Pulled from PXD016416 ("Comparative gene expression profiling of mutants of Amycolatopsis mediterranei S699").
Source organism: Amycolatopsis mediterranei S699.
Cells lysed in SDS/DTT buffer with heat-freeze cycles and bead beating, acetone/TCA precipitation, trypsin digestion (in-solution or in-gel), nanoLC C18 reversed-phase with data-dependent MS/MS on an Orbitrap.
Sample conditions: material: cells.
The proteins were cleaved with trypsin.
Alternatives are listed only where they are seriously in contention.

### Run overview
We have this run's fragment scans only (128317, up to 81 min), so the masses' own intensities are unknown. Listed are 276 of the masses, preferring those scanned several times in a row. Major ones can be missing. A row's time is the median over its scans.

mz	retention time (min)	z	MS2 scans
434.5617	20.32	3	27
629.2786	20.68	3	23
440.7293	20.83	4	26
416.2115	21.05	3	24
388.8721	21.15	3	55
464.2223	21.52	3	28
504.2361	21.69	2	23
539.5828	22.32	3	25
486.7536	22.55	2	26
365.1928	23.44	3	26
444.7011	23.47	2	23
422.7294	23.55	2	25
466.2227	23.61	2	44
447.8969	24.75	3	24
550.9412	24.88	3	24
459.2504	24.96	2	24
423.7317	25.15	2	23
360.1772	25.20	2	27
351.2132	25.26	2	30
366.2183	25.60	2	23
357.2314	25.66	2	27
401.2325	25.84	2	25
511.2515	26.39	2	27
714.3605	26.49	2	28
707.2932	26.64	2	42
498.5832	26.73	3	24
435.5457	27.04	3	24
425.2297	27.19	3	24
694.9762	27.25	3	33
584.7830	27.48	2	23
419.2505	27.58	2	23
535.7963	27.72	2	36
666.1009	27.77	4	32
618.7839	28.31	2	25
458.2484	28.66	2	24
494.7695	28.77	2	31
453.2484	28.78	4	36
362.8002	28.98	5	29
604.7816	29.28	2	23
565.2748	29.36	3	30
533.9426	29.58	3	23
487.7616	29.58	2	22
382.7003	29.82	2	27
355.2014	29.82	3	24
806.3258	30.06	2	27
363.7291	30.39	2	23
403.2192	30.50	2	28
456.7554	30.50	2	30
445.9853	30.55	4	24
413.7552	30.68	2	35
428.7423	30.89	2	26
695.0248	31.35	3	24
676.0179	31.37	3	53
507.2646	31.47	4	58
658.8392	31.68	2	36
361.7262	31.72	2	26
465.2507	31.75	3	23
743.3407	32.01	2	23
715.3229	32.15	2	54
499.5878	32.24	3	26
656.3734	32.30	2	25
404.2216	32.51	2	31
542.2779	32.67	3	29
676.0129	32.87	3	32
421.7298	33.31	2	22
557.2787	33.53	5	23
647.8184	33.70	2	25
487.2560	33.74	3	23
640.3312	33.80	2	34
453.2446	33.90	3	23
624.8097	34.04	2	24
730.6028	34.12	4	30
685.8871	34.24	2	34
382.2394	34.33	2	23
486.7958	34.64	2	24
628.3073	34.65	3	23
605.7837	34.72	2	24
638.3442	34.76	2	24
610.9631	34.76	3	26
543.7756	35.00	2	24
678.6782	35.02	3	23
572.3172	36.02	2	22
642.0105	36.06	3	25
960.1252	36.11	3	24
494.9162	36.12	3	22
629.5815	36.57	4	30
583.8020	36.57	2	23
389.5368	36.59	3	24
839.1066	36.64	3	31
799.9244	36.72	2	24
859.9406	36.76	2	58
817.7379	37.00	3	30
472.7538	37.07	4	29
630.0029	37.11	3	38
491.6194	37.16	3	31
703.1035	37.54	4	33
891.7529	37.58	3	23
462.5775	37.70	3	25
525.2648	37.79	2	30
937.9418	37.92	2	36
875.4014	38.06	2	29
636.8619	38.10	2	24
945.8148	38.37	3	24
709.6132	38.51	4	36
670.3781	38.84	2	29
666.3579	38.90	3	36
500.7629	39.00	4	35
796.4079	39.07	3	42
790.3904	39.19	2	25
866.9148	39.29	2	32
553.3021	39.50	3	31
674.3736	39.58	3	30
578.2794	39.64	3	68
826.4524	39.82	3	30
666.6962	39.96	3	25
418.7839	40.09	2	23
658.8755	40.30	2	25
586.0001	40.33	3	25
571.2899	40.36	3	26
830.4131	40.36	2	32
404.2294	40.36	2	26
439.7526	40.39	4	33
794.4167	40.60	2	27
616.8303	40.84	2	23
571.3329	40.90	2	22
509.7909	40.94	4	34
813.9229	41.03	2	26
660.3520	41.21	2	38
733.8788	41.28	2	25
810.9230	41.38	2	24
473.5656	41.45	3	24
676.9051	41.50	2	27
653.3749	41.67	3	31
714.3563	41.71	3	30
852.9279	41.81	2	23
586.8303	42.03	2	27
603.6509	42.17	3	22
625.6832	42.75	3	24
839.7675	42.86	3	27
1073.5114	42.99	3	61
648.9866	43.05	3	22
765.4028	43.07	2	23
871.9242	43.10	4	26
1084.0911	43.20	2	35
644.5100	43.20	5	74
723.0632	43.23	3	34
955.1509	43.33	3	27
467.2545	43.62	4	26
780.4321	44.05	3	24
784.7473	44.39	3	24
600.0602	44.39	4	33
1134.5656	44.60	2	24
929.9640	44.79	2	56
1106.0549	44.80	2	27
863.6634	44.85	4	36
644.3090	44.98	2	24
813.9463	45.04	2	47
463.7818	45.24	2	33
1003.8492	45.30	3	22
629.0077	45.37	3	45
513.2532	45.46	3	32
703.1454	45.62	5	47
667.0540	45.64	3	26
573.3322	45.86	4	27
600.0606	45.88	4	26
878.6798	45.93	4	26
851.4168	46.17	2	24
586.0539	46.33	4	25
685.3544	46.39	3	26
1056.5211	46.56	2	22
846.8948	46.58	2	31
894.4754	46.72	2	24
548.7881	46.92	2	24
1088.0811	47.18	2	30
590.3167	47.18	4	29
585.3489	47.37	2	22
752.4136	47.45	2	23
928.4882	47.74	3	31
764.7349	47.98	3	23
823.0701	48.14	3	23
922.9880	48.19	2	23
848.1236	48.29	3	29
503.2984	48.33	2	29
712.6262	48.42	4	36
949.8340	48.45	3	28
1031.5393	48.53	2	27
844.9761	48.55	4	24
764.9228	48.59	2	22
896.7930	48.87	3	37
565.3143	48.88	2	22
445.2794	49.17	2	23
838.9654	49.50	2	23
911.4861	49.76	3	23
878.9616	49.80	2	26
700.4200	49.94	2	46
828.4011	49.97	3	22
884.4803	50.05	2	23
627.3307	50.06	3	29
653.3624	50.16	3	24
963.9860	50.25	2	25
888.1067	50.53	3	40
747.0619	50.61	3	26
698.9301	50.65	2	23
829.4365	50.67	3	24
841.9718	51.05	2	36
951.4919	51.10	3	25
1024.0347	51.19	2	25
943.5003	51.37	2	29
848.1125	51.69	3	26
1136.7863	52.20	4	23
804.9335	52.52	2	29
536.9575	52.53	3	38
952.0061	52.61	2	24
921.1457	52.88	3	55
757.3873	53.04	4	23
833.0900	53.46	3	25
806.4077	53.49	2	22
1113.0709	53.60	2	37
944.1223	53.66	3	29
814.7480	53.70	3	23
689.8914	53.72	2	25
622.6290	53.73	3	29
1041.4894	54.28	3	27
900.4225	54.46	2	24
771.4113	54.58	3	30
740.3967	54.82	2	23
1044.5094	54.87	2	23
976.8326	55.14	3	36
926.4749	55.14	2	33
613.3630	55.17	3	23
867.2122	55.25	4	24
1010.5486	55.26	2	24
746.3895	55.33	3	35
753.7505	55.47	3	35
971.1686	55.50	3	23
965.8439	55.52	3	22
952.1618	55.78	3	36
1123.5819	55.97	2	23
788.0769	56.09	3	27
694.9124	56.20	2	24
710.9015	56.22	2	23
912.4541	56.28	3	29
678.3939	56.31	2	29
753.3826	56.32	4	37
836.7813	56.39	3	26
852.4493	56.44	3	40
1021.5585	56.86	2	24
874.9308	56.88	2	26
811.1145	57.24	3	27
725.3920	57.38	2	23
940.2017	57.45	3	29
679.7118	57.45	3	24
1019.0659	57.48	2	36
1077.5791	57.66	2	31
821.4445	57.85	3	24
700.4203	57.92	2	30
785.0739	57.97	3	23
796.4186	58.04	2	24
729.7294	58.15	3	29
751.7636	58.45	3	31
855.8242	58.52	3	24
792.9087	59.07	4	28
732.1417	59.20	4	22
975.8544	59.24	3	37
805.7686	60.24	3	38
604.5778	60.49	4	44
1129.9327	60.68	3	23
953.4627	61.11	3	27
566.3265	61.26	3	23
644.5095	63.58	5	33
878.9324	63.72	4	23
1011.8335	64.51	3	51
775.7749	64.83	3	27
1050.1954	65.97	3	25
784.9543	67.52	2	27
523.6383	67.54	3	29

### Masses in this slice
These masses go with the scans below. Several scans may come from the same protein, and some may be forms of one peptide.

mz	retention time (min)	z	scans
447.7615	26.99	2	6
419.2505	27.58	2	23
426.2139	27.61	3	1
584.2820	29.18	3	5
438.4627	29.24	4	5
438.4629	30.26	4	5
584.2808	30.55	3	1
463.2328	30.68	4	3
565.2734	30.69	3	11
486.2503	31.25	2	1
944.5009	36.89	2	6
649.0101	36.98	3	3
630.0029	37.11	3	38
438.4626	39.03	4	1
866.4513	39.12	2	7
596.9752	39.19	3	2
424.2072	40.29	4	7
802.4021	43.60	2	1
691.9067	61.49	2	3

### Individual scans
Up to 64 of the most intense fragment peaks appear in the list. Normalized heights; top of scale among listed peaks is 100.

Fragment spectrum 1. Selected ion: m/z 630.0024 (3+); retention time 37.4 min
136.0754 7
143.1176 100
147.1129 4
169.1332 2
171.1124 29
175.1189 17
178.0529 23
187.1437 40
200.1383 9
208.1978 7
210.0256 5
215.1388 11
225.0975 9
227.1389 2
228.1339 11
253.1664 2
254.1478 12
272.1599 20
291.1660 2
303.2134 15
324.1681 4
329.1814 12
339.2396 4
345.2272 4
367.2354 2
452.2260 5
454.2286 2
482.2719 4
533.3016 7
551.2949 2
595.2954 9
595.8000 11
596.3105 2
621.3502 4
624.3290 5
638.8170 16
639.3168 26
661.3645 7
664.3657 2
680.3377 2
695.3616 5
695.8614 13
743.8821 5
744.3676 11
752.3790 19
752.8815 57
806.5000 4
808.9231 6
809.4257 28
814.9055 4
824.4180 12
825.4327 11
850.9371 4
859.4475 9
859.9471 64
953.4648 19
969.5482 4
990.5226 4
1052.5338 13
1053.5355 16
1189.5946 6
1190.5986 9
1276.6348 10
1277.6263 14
Marked peaks: 175.1189 y1 +R; 303.2134 y2 +K; 533.3016 y4 +TE; 661.3645 y5 +Q; 824.4180 y6 +Y; 953.4648 y7 +E; 1052.5338 y8 +V; 1189.5946 y9 +H; 595.2954 y9 2+; 1276.6348 y10 +S; 638.8170 y10 2+; 695.3616 y11 2+ +I; 752.3790 y12 2+ +N; 808.9231 y13 2+ +I; 859.4475 y14 2+ +T; 171.1124 b2 +GI; 272.1599 b3 +T; 850.9371 y14-NH3 2+; 254.1478 b3-H2O; 367.2354 b4-H2O; 143.1176 a2; 624.3290 prec-NH3 3+; 187.1437 internal IT-CO; 200.1383 internal IN-CO; 215.1388 internal IT; 225.0975 internal SH; 228.1339 internal IN; 324.1681 internal SHV; 329.1814 internal TIN; 452.2260 internal NISH; 136.0754 imm. Y; 595.8000 y9 2+ isotope; 1053.5355 y8 isotope; 1190.5986 y9 isotope
Call: GITINISHVEYQTEKR
Confidence in the match: high, 99%
Source protein: Elongation factor Tu (tuf, A0A9R0NR97)

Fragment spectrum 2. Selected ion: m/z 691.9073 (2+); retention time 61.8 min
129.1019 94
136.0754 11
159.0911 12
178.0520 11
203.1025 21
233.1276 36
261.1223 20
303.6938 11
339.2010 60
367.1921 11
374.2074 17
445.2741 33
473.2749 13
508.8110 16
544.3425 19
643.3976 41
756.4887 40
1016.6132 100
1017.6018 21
Marked peaks: 445.2741 y4; 544.3425 y5 +V; 643.3976 y6 +V; 756.4887 y7 +I; 1016.6132 y9 +PY; 508.8110 y9 2+; 367.1921 b4; 129.1019 y1-H2O; 339.2010 a4; 374.2074 internal PYI; 473.2749 internal VPYI; 136.0754 imm. Y
Call: [Gln->pyro-Glu]-QVGVPYIVVALNK
Confidence in the match: fairly high, 90%
Source protein: Elongation factor Tu (tuf, A0A9R0NR97)

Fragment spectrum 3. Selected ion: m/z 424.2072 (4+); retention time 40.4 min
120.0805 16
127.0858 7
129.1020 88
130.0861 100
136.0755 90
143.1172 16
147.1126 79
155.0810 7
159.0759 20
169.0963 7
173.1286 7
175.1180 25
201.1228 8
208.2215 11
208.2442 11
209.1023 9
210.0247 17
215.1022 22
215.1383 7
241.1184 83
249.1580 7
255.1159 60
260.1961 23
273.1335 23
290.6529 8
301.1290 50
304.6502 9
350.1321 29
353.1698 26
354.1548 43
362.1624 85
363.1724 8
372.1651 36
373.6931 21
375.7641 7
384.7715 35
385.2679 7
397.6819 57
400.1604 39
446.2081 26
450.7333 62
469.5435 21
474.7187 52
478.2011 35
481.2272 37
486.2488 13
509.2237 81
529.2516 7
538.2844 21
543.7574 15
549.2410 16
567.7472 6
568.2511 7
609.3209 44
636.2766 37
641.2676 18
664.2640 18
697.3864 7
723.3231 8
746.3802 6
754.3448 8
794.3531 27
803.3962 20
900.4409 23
Marked peaks: 147.1126 y1 +K; 260.1961 y2 +I; 538.2844 y4 +DY; 609.3209 y5 +A; 746.3802 y6 +H; 373.6931 y6 2+; 803.3962 y7 +G; 450.7333 y8 2+ +P; 486.2488 y9 2+ +A; 543.7574 y10 2+ +D; 301.1290 b2 +HY; 372.1651 b3 +A; 509.2237 b4 +H; 255.1159 b4 2+; 304.6502 b5 2+ +V; 723.3231 b6 +D; 362.1624 b6 2+; 794.3531 b7 +A; 397.6819 b7 2+; 446.2081 b8 2+ +P; 474.7187 b9 2+ +G; 636.2766 b12 2+ +HAD; 129.1020 y1-H2O; 130.0861 y1-NH3; 354.1548 b3-H2O; 273.1335 a2; 481.2272 a4; 127.0858 internal PG-CO; 155.0810 internal PG; 169.0963 internal AP; 209.1023 internal AH; 215.1022 internal VD; 350.1321 internal ADY; 478.2011 internal PGHAD; 641.2676 internal PGHADY; 136.0755 imm. Y
Call: HYAHVDAPGHADYIK
Confidence in the match: high, 99%
Source protein: Elongation factor Tu (tuf, A0A9R0NR97)

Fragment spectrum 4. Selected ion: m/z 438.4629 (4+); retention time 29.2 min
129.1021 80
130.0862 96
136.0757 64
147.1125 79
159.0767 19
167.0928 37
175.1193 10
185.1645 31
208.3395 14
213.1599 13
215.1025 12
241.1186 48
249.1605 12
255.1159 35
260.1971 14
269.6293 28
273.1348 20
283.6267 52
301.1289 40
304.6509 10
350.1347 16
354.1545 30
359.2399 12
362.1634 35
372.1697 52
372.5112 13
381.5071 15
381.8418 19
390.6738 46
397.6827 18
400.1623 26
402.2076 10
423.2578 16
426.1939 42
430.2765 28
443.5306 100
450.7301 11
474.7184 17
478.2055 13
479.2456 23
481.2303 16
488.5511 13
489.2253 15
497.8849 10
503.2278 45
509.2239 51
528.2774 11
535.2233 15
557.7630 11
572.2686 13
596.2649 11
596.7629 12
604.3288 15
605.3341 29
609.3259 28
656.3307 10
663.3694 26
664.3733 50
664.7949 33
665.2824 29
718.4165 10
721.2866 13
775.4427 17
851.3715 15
Relative to scan 3, this peptide measures about 57.02 Da heavier. Recurring here: that scan's b3, b4, b4 2+, b5 2+, y1, y2, y5 and y8 2+. Shifted by that mass, divided by the ion's charge: scan 3's b6 2+ to 390.6738, b7 to 851.3715, b7 2+ to 426.1939, b8 2+ to 474.7184, b9 2+ to 503.2278.
Marked peaks: 147.1125 y1 +K; 260.1971 y2 +I; 423.2578 y3 +Y; 609.3259 y5 +AD; 402.2076 y7 2+ +GH; 450.7301 y8 2+ +P; 572.2686 y10 2+ +D[Carbamidomethyl]A; 301.1289 b2 +HY; 372.1697 b3 +A; 509.2239 b4 +H; 255.1159 b4 2+; 304.6509 b5 2+ +V; 390.6738 b6 2+ +D[Carbamidomethyl]; 851.3715 b7 +A; 426.1939 b7 2+; 474.7184 b8 2+ +P; 503.2278 b9 2+ +G; 381.5071 b10 3+ +H; 664.7949 b12 2+ +AD; 443.5306 b12 3+; 497.8849 b13 3+ +Y; 129.1021 y1-H2O; 130.0862 y1-NH3; 354.1545 b3-H2O; 273.1348 a2; 481.2303 a4; 350.1347 internal ADY; 478.2055 internal PGHAD; 136.0757 imm. Y; 381.8418 b10 3+ isotope
Call: HYAHVD[Carbamidomethyl]APGHADYIK
Confidence in the match: low, 60%
Also possible: HYAHVDAPGH[Carbamidomethyl]ADYIK (very low, 10%); something else (very low, 30%)
The site of the modification is ambiguous.
Source protein: Elongation factor Tu (tuf, A0A9R0NR97), if the peptide is right

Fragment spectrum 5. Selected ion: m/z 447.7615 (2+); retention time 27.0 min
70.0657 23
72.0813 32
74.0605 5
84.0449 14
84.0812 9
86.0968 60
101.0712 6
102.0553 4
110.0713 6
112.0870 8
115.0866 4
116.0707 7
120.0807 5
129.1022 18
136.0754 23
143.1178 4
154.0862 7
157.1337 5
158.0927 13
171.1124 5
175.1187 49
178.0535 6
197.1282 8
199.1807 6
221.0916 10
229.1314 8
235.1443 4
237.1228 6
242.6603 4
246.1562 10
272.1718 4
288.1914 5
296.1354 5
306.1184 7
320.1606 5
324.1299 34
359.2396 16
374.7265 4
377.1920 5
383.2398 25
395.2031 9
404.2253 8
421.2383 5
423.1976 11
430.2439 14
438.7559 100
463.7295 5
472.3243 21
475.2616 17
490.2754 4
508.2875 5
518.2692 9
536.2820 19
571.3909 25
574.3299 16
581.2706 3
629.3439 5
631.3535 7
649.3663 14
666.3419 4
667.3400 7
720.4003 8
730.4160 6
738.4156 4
Marked peaks: 175.1187 y1 +R; 246.1562 y2 +A; 359.2396 y3 +L; 472.3243 y4 +L; 571.3909 y5 +V; 383.2398 y6 2+ +H[Carbamidomethyl]; 324.1299 b2 +EH[Carbamidomethyl]; 423.1976 b3 +V; 536.2820 b4 +L; 649.3663 b5 +L; 720.4003 b6 +A; 158.0927 y1-NH3; 229.1314 y2-NH3; 374.7265 y6-NH3 2+; 306.1184 b2-H2O; 518.2692 b4-H2O; 631.3535 b5-H2O; 102.0553 a1; 296.1354 a2; 395.2031 a3; 508.2875 a4; 438.7559 prec-H2O 2+; 72.0813 imm. V; 84.0449 imm. E-H2O; 86.0968 imm. L/I; 110.0713 imm. H; 112.0870 imm. R-NH3
Call: EH[Carbamidomethyl]VLLAR
Confidence in the match: low, 60%
Also possible: something else (low, 40%)
Source protein: Elongation factor Tu (tuf, A0A9R0NR97), if the peptide is right

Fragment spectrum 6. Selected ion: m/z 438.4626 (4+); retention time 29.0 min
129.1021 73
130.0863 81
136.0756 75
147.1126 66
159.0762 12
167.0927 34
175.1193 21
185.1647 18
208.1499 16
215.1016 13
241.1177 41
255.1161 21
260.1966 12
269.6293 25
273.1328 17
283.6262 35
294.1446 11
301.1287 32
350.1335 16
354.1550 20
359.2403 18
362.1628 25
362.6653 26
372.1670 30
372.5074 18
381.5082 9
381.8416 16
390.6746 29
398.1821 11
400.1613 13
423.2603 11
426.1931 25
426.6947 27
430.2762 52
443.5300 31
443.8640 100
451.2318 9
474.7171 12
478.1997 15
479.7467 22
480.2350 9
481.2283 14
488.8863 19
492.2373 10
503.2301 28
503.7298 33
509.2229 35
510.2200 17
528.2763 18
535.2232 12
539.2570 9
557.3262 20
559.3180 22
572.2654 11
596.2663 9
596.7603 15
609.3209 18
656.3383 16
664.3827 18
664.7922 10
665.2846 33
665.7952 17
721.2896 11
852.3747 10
Against scan 3, the neutral mass is about 57.02 Da heavier. Recurring here: that scan's b2, b3, b4, b4 2+, y1, y2 and y5. Moved by the same mass, divided by the ion's charge: that scan's b6 2+ to 390.6746, b7 2+ to 426.1931, b8 2+ to 474.7171, b9 2+ to 503.2301, b12 2+ to 664.7922.
Marked peaks: 147.1126 y1 +K; 260.1966 y2 +I; 423.2603 y3 +Y; 609.3209 y5 +AD; 301.1287 b2 +HY; 372.1670 b3 +A; 509.2229 b4 +H; 255.1161 b4 2+; 390.6746 b6 2+ +VD[Carbamidomethyl]; 426.1931 b7 2+ +A; 474.7171 b8 2+ +P; 503.2301 b9 2+ +G; 381.5082 b10 3+ +H; 664.7922 b12 2+ +AD; 443.5300 b12 3+; 129.1021 y1-H2O; 130.0863 y1-NH3; 354.1550 b3-H2O; 273.1328 a2; 481.2283 a4; 350.1335 internal ADY; 136.0756 imm. Y; 426.6947 b7 2+ isotope; 503.7298 b9 2+ isotope
Call: HYAHVD[Carbamidomethyl]APGHADYIK
Confidence in the match: medium, 65%
Also possible: something else (very low, 35%)
Source protein: Elongation factor Tu (tuf, A0A9R0NR97), if the peptide is right

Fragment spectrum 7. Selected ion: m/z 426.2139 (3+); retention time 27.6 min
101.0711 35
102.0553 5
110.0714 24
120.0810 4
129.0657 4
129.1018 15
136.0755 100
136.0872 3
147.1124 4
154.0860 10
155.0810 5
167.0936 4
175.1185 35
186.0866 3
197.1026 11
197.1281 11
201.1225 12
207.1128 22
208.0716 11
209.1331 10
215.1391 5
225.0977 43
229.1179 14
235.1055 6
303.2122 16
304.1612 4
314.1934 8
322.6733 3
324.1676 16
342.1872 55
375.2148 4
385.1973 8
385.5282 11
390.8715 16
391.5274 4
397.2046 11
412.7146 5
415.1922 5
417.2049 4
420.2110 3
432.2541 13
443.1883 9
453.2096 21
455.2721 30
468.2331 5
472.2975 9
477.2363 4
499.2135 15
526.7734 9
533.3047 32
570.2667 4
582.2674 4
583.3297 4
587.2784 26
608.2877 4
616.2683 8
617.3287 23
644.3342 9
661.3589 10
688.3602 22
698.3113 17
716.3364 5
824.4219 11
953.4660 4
Compared with scan 1, the neutral mass is about 611.37 Da lighter. Shared peaks include that scan's y1, y2, y4, y5, y6 and y7.
Marked peaks: 175.1185 y1 +R; 303.2122 y2 +K; 432.2541 y3 +E; 533.3047 y4 +T; 661.3589 y5 +Q; 824.4219 y6 +Y; 412.7146 y6 2+; 953.4660 y7 +E; 477.2363 y7 2+; 526.7734 y8 2+ +V; 397.2046 y9 3+ +H; 225.0977 b2 +SH; 324.1676 b3 +V; 453.2096 b4 +E; 616.2683 b5 +Y; 644.3342 y5-NH3; 322.6733 y5-NH3 2+; 468.2331 y7-H2O 2+; 197.1026 a2; 420.2110 prec-H2O 3+; 201.1225 internal VE-CO; 229.1179 internal VE; 101.0711 imm. Q; 102.0553 imm. E; 110.0714 imm. H; 136.0755 imm. Y
Call: SHVEYQTEKR
Confidence in the match: high, 99%
Source protein: Elongation factor Tu (tuf, A0A9R0NR97)

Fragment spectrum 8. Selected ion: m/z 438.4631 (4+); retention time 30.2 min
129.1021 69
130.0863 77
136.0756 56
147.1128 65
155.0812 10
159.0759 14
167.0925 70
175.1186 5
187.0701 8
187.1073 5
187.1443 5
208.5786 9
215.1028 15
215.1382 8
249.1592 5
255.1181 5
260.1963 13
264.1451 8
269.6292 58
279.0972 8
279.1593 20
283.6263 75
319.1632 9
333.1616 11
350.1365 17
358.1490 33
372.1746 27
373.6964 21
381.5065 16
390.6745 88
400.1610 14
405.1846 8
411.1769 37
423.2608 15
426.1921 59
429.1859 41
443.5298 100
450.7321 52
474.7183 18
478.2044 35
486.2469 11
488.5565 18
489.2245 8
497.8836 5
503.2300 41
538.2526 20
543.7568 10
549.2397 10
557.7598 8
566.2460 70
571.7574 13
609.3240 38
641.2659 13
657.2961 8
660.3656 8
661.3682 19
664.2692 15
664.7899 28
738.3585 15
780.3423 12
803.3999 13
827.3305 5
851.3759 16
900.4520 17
Marked peaks: 147.1128 y1 +K; 260.1963 y2 +I; 423.2608 y3 +Y; 609.3240 y5 +AD; 373.6964 y6 2+ +H; 803.3999 y7 +G; 900.4520 y8 +P; 450.7321 y8 2+; 486.2469 y9 2+ +A; 543.7568 y10 2+ +D; 358.1490 b2 +[Carbamidomethyl]-HY; 429.1859 b3 +A; 566.2460 b4 +H; 283.6263 b4 2+; 333.1616 b5 2+ +V; 780.3423 b6 +D; 390.6745 b6 2+; 851.3759 b7 +A; 426.1921 b7 2+; 474.7183 b8 2+ +P; 503.2300 b9 2+ +G; 571.7574 b10 2+ +H; 381.5065 b10 3+; 405.1846 b11 3+ +A; 664.7899 b12 2+ +D; 443.5298 b12 3+; 497.8836 b13 3+ +Y; 129.1021 y1-H2O; 130.0863 y1-NH3; 411.1769 b3-H2O; 167.0925 a1; 538.2526 a4; 155.0812 internal PG; 159.0759 internal DA-CO; 187.0701 internal DA; 187.1073 internal VD-CO; 215.1028 internal VD; 279.0972 internal DY; 350.1365 internal ADY; 478.2044 internal PGHAD; 641.2659 internal PGHADY; 136.0756 imm. Y
Call: [Carbamidomethyl]-HYAHVDAPGHADYIK
Confidence in the match: low, 40%
Also possible: H[Carbamidomethyl]YAHVDAPGHADYIK (very low, 35%); something else (very low, 25%)
The site of the modification is ambiguous.
Source protein: Elongation factor Tu (tuf, A0A9R0NR97), if the peptide is right

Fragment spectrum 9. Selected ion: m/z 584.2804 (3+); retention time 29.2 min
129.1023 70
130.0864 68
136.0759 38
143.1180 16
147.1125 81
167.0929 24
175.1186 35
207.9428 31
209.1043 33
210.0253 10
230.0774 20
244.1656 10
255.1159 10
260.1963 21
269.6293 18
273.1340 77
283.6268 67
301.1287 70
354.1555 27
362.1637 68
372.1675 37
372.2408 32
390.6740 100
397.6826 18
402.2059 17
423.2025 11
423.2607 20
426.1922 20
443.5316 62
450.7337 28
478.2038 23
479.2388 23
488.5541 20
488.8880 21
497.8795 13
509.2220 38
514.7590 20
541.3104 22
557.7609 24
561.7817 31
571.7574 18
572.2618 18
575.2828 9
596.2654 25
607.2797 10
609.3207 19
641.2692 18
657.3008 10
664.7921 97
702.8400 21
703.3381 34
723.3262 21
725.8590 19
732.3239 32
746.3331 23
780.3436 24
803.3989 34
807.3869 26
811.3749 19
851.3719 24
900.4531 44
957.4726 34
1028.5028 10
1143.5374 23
Marked peaks: nothing assigned
Call: unassigned

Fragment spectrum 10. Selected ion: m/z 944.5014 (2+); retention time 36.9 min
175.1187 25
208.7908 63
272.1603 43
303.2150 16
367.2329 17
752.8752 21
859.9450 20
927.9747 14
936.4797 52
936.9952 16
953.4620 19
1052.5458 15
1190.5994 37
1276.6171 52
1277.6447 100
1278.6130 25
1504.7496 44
The same neutral mass as scan 1, in a different charge state and at about the same time. Recurring here: scan 1's b3, y1, y2, y7, y8 and y10.
Marked peaks: 175.1187 y1 +R; 303.2150 y2 +K; 953.4620 y7; 1052.5458 y8 +V; 1276.6171 y10 +SH; 272.1603 b3 +GIT; 367.2329 b4-H2O
Call: GITINISHVEYQTEKR
Confidence in the match: fairly high, 90%
Source protein: Elongation factor Tu (tuf, A0A9R0NR97)

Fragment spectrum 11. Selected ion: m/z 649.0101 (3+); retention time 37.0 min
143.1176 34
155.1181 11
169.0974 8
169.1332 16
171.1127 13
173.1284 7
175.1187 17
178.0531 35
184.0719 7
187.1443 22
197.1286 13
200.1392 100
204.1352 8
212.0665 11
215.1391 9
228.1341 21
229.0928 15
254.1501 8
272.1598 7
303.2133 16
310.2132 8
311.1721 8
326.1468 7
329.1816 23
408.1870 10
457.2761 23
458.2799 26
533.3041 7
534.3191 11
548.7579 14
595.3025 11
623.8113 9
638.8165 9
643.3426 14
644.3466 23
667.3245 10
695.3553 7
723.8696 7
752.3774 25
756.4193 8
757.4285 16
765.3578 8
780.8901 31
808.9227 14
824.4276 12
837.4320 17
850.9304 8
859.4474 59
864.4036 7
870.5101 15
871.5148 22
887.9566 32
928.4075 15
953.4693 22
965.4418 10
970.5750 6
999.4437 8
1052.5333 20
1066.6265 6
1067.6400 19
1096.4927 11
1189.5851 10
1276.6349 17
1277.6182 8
Against scan 10, the neutral mass is about 57.02 Da heavier. Recurring here: scan 10's y1, y2, y7, y8 and y10. Shifted by that mass: that scan's b3 to 329.1816.
Marked peaks: 175.1187 y1 +R; 303.2133 y2 +K; 533.3041 y4 +TE; 824.4276 y6 +YQ; 953.4693 y7 +E; 1052.5333 y8 +V; 1189.5851 y9 +H; 595.3025 y9 2+; 1276.6349 y10 +S; 638.8165 y10 2+; 695.3553 y11 2+ +I; 752.3774 y12 2+ +N; 808.9227 y13 2+ +I; 859.4474 y14 2+ +T; 228.1341 b2 +[Carbamidomethyl]-GI; 329.1816 b3 +T; 756.4193 b7; 850.9304 y14-NH3 2+; 311.1721 b3-H2O; 200.1392 a2; 187.1443 internal IT-CO; 197.1286 internal IT-H2O; 215.1391 internal IT
Call: [Carbamidomethyl]-GITINISHVEYQTEKR
Confidence in the match: low, 60%
Also possible: something else (low, 40%)
Source protein: Elongation factor Tu (tuf, A0A9R0NR97), if the peptide is right

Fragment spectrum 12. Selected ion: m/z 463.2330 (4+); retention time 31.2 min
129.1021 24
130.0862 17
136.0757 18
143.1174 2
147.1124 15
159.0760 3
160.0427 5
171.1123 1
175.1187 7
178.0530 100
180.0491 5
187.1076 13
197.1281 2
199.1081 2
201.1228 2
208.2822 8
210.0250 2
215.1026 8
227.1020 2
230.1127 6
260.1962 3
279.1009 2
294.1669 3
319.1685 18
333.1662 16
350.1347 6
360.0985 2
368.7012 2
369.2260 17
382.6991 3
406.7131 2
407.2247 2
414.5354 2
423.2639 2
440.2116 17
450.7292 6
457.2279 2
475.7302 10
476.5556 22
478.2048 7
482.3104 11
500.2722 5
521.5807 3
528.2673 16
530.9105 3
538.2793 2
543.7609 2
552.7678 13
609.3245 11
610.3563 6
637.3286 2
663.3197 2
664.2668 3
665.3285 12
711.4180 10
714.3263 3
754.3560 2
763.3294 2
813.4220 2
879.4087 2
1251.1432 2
Relative to scan 3, this peptide measures about 156.10 Da heavier. Recurring here: that scan's y1, y2, y4, y5, y8 2+ and y10 2+. Shifted by that mass, divided by the ion's charge: that scan's b2 to 457.2279 (b3 here), b3 to 528.2673 (b4 here), b4 to 665.3285 (b5 here), b4 2+ to 333.1662 (b5 2+ here), b5 2+ to 382.6991 (b6 2+ here).
Marked peaks: 147.1124 y1 +K; 260.1962 y2 +I; 423.2639 y3 +Y; 538.2793 y4 +D; 609.3245 y5 +A; 450.7292 y8 2+ +PGH; 543.7609 y10 2+ +DA; 294.1669 b2 +RH; 457.2279 b3 +Y; 528.2673 b4 +A; 665.3285 b5 +H; 333.1662 b5 2+; 382.6991 b6 2+ +V; 879.4087 b7 +D; 440.2116 b7 2+; 475.7302 b8 2+ +A; 552.7678 b10 2+ +PG; 414.5354 b11 3+ +H; 714.3263 b13 2+ +AD; 476.5556 b13 3+; 530.9105 b14 3+ +Y; 129.1021 y1-H2O; 130.0862 y1-NH3; 500.2722 a4; 637.3286 a5; 187.1076 internal VD-CO; 215.1026 internal VD; 350.1347 internal ADY; 478.2048 internal PGHAD; 136.0757 imm. Y
Call: RHYAHVDAPGHADYIK
Confidence in the match: high, 99%
Source protein: Elongation factor Tu (tuf, A0A9R0NR97)

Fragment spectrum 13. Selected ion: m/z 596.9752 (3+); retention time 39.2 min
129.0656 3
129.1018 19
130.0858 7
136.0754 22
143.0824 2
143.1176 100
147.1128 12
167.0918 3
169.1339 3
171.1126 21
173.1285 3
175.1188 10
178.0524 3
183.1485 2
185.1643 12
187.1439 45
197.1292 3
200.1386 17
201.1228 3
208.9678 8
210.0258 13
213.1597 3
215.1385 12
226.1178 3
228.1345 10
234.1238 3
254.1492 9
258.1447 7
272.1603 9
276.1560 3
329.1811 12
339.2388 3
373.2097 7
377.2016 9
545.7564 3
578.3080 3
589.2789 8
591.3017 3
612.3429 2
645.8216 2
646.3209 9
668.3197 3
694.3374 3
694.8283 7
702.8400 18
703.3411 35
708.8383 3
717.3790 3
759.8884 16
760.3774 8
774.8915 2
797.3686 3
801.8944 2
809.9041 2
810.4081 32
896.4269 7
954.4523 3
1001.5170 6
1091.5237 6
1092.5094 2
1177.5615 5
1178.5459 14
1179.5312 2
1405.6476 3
Against scan 1, the neutral mass is about 99.08 Da lighter. Shared peaks include scan 1's b2 and b3. Shifted by that mass, divided by the ion's charge: that scan's y9 2+ to 545.7564 (y8 2+ here), y10 to 1177.5615 (y9 here), y10 2+ to 589.2789 (y9 2+ here), y11 2+ to 645.8216 (y10 2+ here), y12 2+ to 702.8400 (y11 2+ here).
Marked peaks: 147.1128 y1 +K; 276.1560 y2 +E; 377.2016 y3 +T; 668.3197 y5 +YQ; 797.3686 y6 +E; 896.4269 y7 +V; 545.7564 y8 2+ +H[Carbamidomethyl]; 1177.5615 y9 +S; 589.2789 y9 2+; 645.8216 y10 2+ +I; 702.8400 y11 2+ +N; 809.9041 y13 2+ +TI; 171.1126 b2 +GI; 272.1603 b3 +T; 129.1018 y1-H2O; 130.0858 y1-NH3; 258.1447 y2-H2O; 694.3374 y11-NH3 2+; 254.1492 b3-H2O; 143.1176 a2; 591.3017 prec-NH3 3+; 173.1285 internal IS-CO; 187.1439 internal IT-CO; 197.1292 internal IT-H2O; 200.1386 internal IN-CO; 201.1228 internal IS; 215.1385 internal IT; 228.1345 internal IN; 329.1811 internal TIN; 136.0754 imm. Y
Call: GITINISH[Carbamidomethyl]VEYQTEK
Confidence in the match: fairly high, 90%
Source protein: Elongation factor Tu (tuf, A0A9R0NR97)

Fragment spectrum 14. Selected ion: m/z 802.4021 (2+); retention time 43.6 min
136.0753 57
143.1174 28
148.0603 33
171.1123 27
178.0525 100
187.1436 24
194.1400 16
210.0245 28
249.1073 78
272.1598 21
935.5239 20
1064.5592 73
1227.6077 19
Against scan 1, this peptide measures about 284.20 Da lighter. Recurring here: scan 1's b2 and b3. Shifted by that mass: that scan's y4 to 249.1073 (y2 here).
Marked peaks: 148.0603 y1 +E; 249.1073 y2 +T; 171.1123 b2 +GI; 272.1598 b3 +T; 935.5239 b9; 1064.5592 b10 +E; 143.1174 a2; 136.0753 imm. Y
Call: GITINISHVEYQTE
Confidence in the match: fairly high, 90%
Source protein: Elongation factor Tu (tuf, A0A9R0NR97)

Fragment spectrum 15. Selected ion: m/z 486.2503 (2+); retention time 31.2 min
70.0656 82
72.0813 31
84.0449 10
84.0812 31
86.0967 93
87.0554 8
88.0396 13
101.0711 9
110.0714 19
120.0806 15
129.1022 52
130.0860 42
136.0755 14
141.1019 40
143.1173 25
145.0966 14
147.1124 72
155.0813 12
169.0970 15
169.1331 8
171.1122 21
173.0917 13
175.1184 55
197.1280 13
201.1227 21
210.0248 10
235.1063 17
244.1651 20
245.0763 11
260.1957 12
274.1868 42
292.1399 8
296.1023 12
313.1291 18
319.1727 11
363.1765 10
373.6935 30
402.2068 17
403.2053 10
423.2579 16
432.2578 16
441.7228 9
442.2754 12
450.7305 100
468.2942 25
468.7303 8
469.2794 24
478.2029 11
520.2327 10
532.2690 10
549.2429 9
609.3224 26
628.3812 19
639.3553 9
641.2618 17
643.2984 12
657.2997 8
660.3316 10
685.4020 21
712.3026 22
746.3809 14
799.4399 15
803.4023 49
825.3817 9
Relative to scan 3, the neutral mass is about 722.31 Da lighter. Shared peaks include scan 3's y1, y2, y5, y6, y6 2+, y7 and y8 2+.
Marked peaks: 147.1124 y1 +K; 260.1957 y2 +I; 423.2579 y3 +Y; 609.3224 y5 +AD; 746.3809 y6 +H; 373.6935 y6 2+; 803.4023 y7 +G; 402.2068 y7 2+; 450.7305 y8 2+ +P; 169.0970 b2 +AP; 363.1765 b4 +GH; 549.2429 b6 +AD; 712.3026 b7 +Y; 825.3817 b8 +I; 129.1022 y1-H2O; 130.0860 y1-NH3; 441.7228 y8-H2O 2+; 141.1019 a2; 155.0813 internal PG; 292.1399 internal PGH; 478.2029 internal PGHAD; 641.2618 internal PGHADY; 70.0656 imm. P; 84.0812 imm. K-NH3; 86.0967 imm. L/I; 88.0396 imm. D; 110.0714 imm. H; 136.0755 imm. Y
Call: APGHADYIK
Confidence in the match: high, 99%
Source protein: Elongation factor Tu (tuf, A0A9R0NR97)

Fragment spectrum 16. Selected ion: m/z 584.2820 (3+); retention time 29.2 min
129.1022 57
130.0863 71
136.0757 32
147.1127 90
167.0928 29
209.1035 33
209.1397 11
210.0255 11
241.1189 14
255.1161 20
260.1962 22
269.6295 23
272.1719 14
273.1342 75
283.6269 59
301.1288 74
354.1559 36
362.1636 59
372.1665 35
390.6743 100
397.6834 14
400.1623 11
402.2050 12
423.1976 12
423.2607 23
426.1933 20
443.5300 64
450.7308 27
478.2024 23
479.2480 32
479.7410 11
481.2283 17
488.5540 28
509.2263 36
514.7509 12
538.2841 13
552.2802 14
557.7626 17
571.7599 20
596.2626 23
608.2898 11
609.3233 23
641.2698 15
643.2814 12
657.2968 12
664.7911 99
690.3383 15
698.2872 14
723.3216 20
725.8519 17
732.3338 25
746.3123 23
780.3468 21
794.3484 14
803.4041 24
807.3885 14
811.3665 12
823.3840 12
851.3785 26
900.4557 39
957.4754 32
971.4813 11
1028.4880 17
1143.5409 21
Compared with scan 3, the neutral mass is about 57.02 Da heavier. Shared peaks include scan 3's b4, b4 2+, y1, y2, y4, y5, y7 and y8 2+. Moved by the same mass, divided by the ion's charge: that scan's b6 to 780.3468, b6 2+ to 390.6743, b7 to 851.3785, b7 2+ to 426.1933, b12 2+ to 664.7911.
Marked peaks: 147.1127 y1 +K; 260.1962 y2 +I; 423.2607 y3 +Y; 538.2841 y4 +D; 609.3233 y5 +A; 803.4041 y7 +GH; 402.2050 y7 2+; 900.4557 y8 +P; 450.7308 y8 2+; 1143.5409 y10 +D[Carbamidomethyl]A; 690.3383 y12 2+ +HV; 725.8519 y13 2+ +A; 807.3885 y14 2+ +Y; 301.1288 b2 +HY; 372.1665 b3 +A; 509.2263 b4 +H; 255.1161 b4 2+; 608.2898 b5 +V; 780.3468 b6 +D[Carbamidomethyl]; 390.6743 b6 2+; 851.3785 b7 +A; 426.1933 b7 2+; 571.7599 b10 2+ +PGH; 664.7911 b12 2+ +AD; 129.1022 y1-H2O; 130.0863 y1-NH3; 354.1559 b3-H2O; 273.1342 a2; 481.2283 a4; 823.3840 a7; 209.1035 internal AH; 478.2024 internal PGHAD; 641.2698 internal PGHADY; 136.0757 imm. Y
Call: HYAHVD[Carbamidomethyl]APGHADYIK
Confidence in the match: medium, 75%
Also possible: something else (very low, 25%)
Source protein: Elongation factor Tu (tuf, A0A9R0NR97), if the peptide is right

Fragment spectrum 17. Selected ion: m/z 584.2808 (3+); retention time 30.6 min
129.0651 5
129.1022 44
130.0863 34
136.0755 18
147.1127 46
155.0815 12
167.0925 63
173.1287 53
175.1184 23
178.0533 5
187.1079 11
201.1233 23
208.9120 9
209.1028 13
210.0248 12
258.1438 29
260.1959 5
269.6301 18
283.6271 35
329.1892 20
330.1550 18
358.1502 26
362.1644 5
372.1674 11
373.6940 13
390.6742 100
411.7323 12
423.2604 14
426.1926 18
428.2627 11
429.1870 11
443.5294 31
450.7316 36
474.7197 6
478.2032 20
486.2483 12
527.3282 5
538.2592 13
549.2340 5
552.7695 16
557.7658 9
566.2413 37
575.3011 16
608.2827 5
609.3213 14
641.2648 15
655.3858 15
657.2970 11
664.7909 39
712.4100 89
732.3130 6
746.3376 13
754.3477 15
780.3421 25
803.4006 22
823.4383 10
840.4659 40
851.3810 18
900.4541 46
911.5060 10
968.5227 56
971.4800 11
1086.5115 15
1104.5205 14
Marked peaks: 147.1127 y1 +K; 260.1959 y2 +I; 423.2604 y3 +Y; 609.3213 y5 +AD; 373.6940 y6 2+ +H; 803.4006 y7 +G; 900.4541 y8 +P; 450.7316 y8 2+; 486.2483 y9 2+ +A; 1086.5115 y10 +D; 358.1502 b2 +H[Carbamidomethyl]Y; 429.1870 b3 +A; 566.2413 b4 +H; 283.6271 b4 2+; 780.3421 b6 +VD; 390.6742 b6 2+; 851.3810 b7 +A; 426.1926 b7 2+; 474.7197 b8 2+ +P; 664.7909 b12 2+; 129.1022 y1-H2O; 130.0863 y1-NH3; 167.0925 a1; 330.1550 a2; 155.0815 internal PG; 209.1028 internal AH; 372.1674 internal YAH; 478.2032 internal PGHAD; 641.2648 internal PGHADY; 136.0755 imm. Y
Call: H[Carbamidomethyl]YAHVDAPGHADYIK
Confidence in the match: low, 45%
Also possible: [Carbamidomethyl]-HYAHVDAPGHADYIK (very low, 25%); something else (very low, 30%)
The site of the modification is ambiguous.
Source protein: Elongation factor Tu (tuf, A0A9R0NR97), if the peptide is right

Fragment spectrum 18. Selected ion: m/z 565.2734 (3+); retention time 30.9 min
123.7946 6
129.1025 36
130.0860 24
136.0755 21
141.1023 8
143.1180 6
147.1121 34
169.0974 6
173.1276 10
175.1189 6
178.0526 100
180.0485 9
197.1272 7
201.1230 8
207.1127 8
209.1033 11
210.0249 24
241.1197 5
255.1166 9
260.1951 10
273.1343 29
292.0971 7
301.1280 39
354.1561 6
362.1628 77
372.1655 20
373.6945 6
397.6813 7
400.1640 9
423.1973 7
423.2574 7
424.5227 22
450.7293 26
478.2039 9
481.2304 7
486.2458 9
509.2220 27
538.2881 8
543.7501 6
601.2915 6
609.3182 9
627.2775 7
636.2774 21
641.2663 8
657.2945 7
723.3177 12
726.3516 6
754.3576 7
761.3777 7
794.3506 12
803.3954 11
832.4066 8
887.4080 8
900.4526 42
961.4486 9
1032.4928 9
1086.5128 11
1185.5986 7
Same neutral mass as scan 3, at another charge, but 10 min earlier. Shared peaks include scan 3's y1, y2, y4, y5, y6 2+, y7, y8 2+ and y9 2+.
Marked peaks: 147.1121 y1 +K; 260.1951 y2 +I; 423.2574 y3 +Y; 538.2881 y4 +D; 609.3182 y5 +A; 373.6945 y6 2+ +H; 803.3954 y7 +G; 900.4526 y8 +P; 450.7293 y8 2+; 486.2458 y9 2+ +A; 1086.5128 y10 +D; 1185.5986 y11 +V; 301.1280 b2 +HY; 372.1655 b3 +A; 509.2220 b4 +H; 255.1166 b4 2+; 723.3177 b6 +VD; 362.1628 b6 2+; 794.3506 b7 +A; 397.6813 b7 2+; 636.2774 b12 2+; 129.1025 y1-H2O; 130.0860 y1-NH3; 354.1561 b3-H2O; 627.2775 b12-H2O 2+; 273.1343 a2; 481.2304 a4; 141.1023 internal AP-CO; 169.0974 internal AP; 209.1033 internal AH; 423.1973 internal AHVD; 478.2039 internal PGHAD; 641.2663 internal PGHADY; 136.0755 imm. Y
Call: HYAHVDAPGHADYIK
Confidence in the match: high, 99%
Source protein: Elongation factor Tu (tuf, A0A9R0NR97)

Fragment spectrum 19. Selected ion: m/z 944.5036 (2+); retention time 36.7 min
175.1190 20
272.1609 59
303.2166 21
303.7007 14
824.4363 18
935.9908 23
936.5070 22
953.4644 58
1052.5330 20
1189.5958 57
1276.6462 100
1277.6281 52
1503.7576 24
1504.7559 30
Same precursor as scan 10 and at about the same time. Recurring here: scan 10's b3, y1, y2, y7 and y8.
Marked peaks: 175.1190 y1 +R; 303.2166 y2 +K; 824.4363 y6; 953.4644 y7 +E; 1052.5330 y8 +V; 1189.5958 y9 +H; 1276.6462 y10 +S; 1503.7576 y12 +NI; 272.1609 b3 +GIT; 935.9908 prec-NH3 2+; 1504.7559 y12 isotope
Call: GITINISHVEYQTEKR
Confidence in the match: high, 99%
Source protein: Elongation factor Tu (tuf, A0A9R0NR97)

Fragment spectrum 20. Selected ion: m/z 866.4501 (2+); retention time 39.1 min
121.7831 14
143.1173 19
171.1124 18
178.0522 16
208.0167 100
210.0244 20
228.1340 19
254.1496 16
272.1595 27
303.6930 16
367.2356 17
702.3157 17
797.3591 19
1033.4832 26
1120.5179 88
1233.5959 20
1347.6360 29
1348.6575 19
Compared with scan 13, this peptide measures about 57.02 Da lighter. Shared peaks include scan 13's b2, b3 and y6.
Marked peaks: 797.3591 y6; 1033.4832 y8 +HV; 1120.5179 y9 +S; 1233.5959 y10 +I; 1347.6360 y11 +N; 171.1124 b2 +GI; 272.1595 b3 +T; 254.1496 b3-H2O; 367.2356 b4-H2O; 143.1173 a2; 228.1340 internal IN
Call: GITINISHVEYQTEK
Confidence in the match: high, 99%
Source protein: Elongation factor Tu (tuf, A0A9R0NR97)

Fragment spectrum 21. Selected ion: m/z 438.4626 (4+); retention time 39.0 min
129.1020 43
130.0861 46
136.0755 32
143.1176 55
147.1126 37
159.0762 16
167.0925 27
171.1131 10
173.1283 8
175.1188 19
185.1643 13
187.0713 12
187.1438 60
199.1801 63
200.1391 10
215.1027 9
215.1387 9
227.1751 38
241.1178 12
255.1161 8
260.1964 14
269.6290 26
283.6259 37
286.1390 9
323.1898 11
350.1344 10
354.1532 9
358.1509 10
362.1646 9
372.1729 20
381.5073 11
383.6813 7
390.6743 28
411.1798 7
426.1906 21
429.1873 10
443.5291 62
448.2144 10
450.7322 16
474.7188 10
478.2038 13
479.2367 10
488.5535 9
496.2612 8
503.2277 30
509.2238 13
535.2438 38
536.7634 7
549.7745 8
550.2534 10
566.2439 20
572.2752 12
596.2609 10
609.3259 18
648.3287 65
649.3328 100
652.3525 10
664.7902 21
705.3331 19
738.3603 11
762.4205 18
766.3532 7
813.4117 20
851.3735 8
Marked peaks: 147.1126 y1 +K; 260.1964 y2 +I; 609.3259 y5 +ADY; 450.7322 y8 2+ +PGH; 358.1509 b2 +[Carbamidomethyl]-HY; 429.1873 b3 +A; 566.2439 b4 +H; 283.6259 b4 2+; 390.6743 b6 2+ +VD; 851.3735 b7 +A; 426.1906 b7 2+; 474.7188 b8 2+ +P; 503.2277 b9 2+ +G; 381.5073 b10 3+ +H; 664.7902 b12 2+ +AD; 443.5291 b12 3+; 129.1020 y1-H2O; 130.0861 y1-NH3; 535.2438 y10-NH3 2+; 411.1798 b3-H2O; 167.0925 a1; 286.1390 internal VDA; 350.1344 internal ADY; 478.2038 internal PGHAD; 136.0755 imm. Y
Call: [Carbamidomethyl]-HYAHVDAPGHADYIK
Confidence in the match: low, 40%
Also possible: H[Carbamidomethyl]YAHVDAPGHADYIK (very low, 25%); HYAHVD[Carbamidomethyl]APGHADYIK (very low, 5%); something else (very low, 30%)
The site of the modification is ambiguous.
Source protein: Elongation factor Tu (tuf, A0A9R0NR97), if the peptide is right

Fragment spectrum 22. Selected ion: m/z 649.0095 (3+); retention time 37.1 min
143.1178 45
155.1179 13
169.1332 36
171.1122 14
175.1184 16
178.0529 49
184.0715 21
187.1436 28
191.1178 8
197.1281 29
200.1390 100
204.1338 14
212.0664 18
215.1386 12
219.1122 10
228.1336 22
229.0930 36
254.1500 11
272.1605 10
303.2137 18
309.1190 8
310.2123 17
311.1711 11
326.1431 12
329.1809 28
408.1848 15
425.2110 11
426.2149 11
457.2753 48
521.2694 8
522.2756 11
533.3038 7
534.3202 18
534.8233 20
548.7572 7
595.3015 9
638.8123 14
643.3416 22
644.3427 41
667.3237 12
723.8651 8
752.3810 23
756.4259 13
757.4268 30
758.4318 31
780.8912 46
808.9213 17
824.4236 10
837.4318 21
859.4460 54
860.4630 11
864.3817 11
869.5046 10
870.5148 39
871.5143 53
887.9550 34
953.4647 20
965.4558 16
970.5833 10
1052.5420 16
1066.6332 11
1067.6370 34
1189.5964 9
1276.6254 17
Relative to scan 19, this peptide measures about 57.01 Da heavier. Recurring here: scan 19's y1, y2, y6, y7, y8, y9 and y10. Moved by the same mass: scan 19's b3 to 329.1809.
Marked peaks: 175.1184 y1 +R; 303.2137 y2 +K; 533.3038 y4 +TE; 824.4236 y6 +YQ; 953.4647 y7 +E; 1052.5420 y8 +V; 1189.5964 y9 +H; 595.3015 y9 2+; 1276.6254 y10 +S; 638.8123 y10 2+; 752.3810 y12 2+ +NI; 808.9213 y13 2+ +I; 859.4460 y14 2+ +T; 228.1336 b2 +[Carbamidomethyl]-GI; 329.1809 b3 +T; 756.4259 b7; 311.1711 b3-H2O; 200.1390 a2
Call: [Carbamidomethyl]-GITINISHVEYQTEKR
Confidence in the match: low, 60%
Also possible: something else (low, 40%)
Source protein: Elongation factor Tu (tuf, A0A9R0NR97), if the peptide is right

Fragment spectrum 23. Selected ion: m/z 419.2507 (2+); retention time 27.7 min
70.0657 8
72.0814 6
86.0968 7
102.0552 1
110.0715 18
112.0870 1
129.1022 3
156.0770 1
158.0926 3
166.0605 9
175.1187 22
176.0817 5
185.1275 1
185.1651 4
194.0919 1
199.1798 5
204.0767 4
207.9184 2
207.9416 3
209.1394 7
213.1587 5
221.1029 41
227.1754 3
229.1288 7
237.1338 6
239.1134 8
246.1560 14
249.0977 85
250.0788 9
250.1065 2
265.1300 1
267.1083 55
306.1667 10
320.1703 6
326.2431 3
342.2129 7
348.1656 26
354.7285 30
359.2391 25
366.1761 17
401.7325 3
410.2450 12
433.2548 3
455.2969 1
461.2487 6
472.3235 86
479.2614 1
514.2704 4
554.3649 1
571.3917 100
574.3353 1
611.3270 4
Marked peaks: 175.1187 y1 +R; 246.1560 y2 +A; 359.2391 y3 +L; 472.3235 y4 +L; 571.3917 y5 +V; 354.7285 y6 2+ +H; 267.1083 b2 +EH; 366.1761 b3 +V; 479.2614 b4 +L; 158.0926 y1-NH3; 229.1288 y2-NH3; 342.2129 y3-NH3; 455.2969 y4-NH3; 554.3649 y5-NH3; 249.0977 b2-H2O; 348.1656 b3-H2O; 461.2487 b4-H2O; 574.3353 b5-H2O; 102.0552 a1; 239.1134 a2; 410.2450 prec-H2O 2+; 185.1275 internal LA; 185.1651 internal VL-CO; 199.1798 internal LL-CO; 209.1394 internal HV-CO; 213.1587 internal VL; 227.1754 internal LL; 237.1338 internal HV; 326.2431 internal VLL; 72.0814 imm. V; 86.0968 imm. L/I; 110.0715 imm. H; 112.0870 imm. R-NH3
Call: EHVLLAR
Confidence in the match: high, 99%
Source protein: Elongation factor Tu (tuf, A0A9R0NR97)

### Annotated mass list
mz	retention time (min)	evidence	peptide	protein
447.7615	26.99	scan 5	EH[Carbamidomethyl]VLLAR (uncertain)	tuf, if the peptide is right
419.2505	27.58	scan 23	EHVLLAR	tuf
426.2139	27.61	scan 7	SHVEYQTEKR	tuf
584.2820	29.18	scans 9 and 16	HYAHVD[Carbamidomethyl]APGHADYIK (uncertain)	tuf, if the peptide is right
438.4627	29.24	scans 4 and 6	HYAHVD[Carbamidomethyl]APGHADYIK (uncertain)	tuf, if the peptide is right
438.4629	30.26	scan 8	[Carbamidomethyl]-HYAHVDAPGHADYIK (only a guess)	tuf, if the peptide is right
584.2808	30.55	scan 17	H[Carbamidomethyl]YAHVDAPGHADYIK (only a guess)	tuf, if the peptide is right
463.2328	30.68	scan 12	RHYAHVDAPGHADYIK	tuf
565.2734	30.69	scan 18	HYAHVDAPGHADYIK	tuf
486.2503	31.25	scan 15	APGHADYIK	tuf
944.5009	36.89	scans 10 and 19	GITINISHVEYQTEKR	tuf
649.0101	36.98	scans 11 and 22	[Carbamidomethyl]-GITINISHVEYQTEKR (uncertain)	tuf, if the peptide is right
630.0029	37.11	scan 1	GITINISHVEYQTEKR	tuf
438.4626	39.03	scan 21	[Carbamidomethyl]-HYAHVDAPGHADYIK (only a guess)	tuf, if the peptide is right
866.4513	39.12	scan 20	GITINISHVEYQTEK	tuf
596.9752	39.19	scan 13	GITINISH[Carbamidomethyl]VEYQTEK	tuf
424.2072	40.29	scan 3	HYAHVDAPGHADYIK	tuf
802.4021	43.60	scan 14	GITINISHVEYQTE	tuf
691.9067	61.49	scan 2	[Gln->pyro-Glu]-QVGVPYIVVALNK	tuf

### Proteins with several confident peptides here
- Scans 1, 2, 3, 7, 10, 12, 13, 14, 15, 18, 19, 20 and 23: 9 peptides of Elongation factor Tu (tuf, A0A9R0NR97). These scans cover residues 62-92 and 120-139 of its 397 residues. Scans 4, 5, 6, 8, 11, 16, 17, 21 and 22 may belong here too.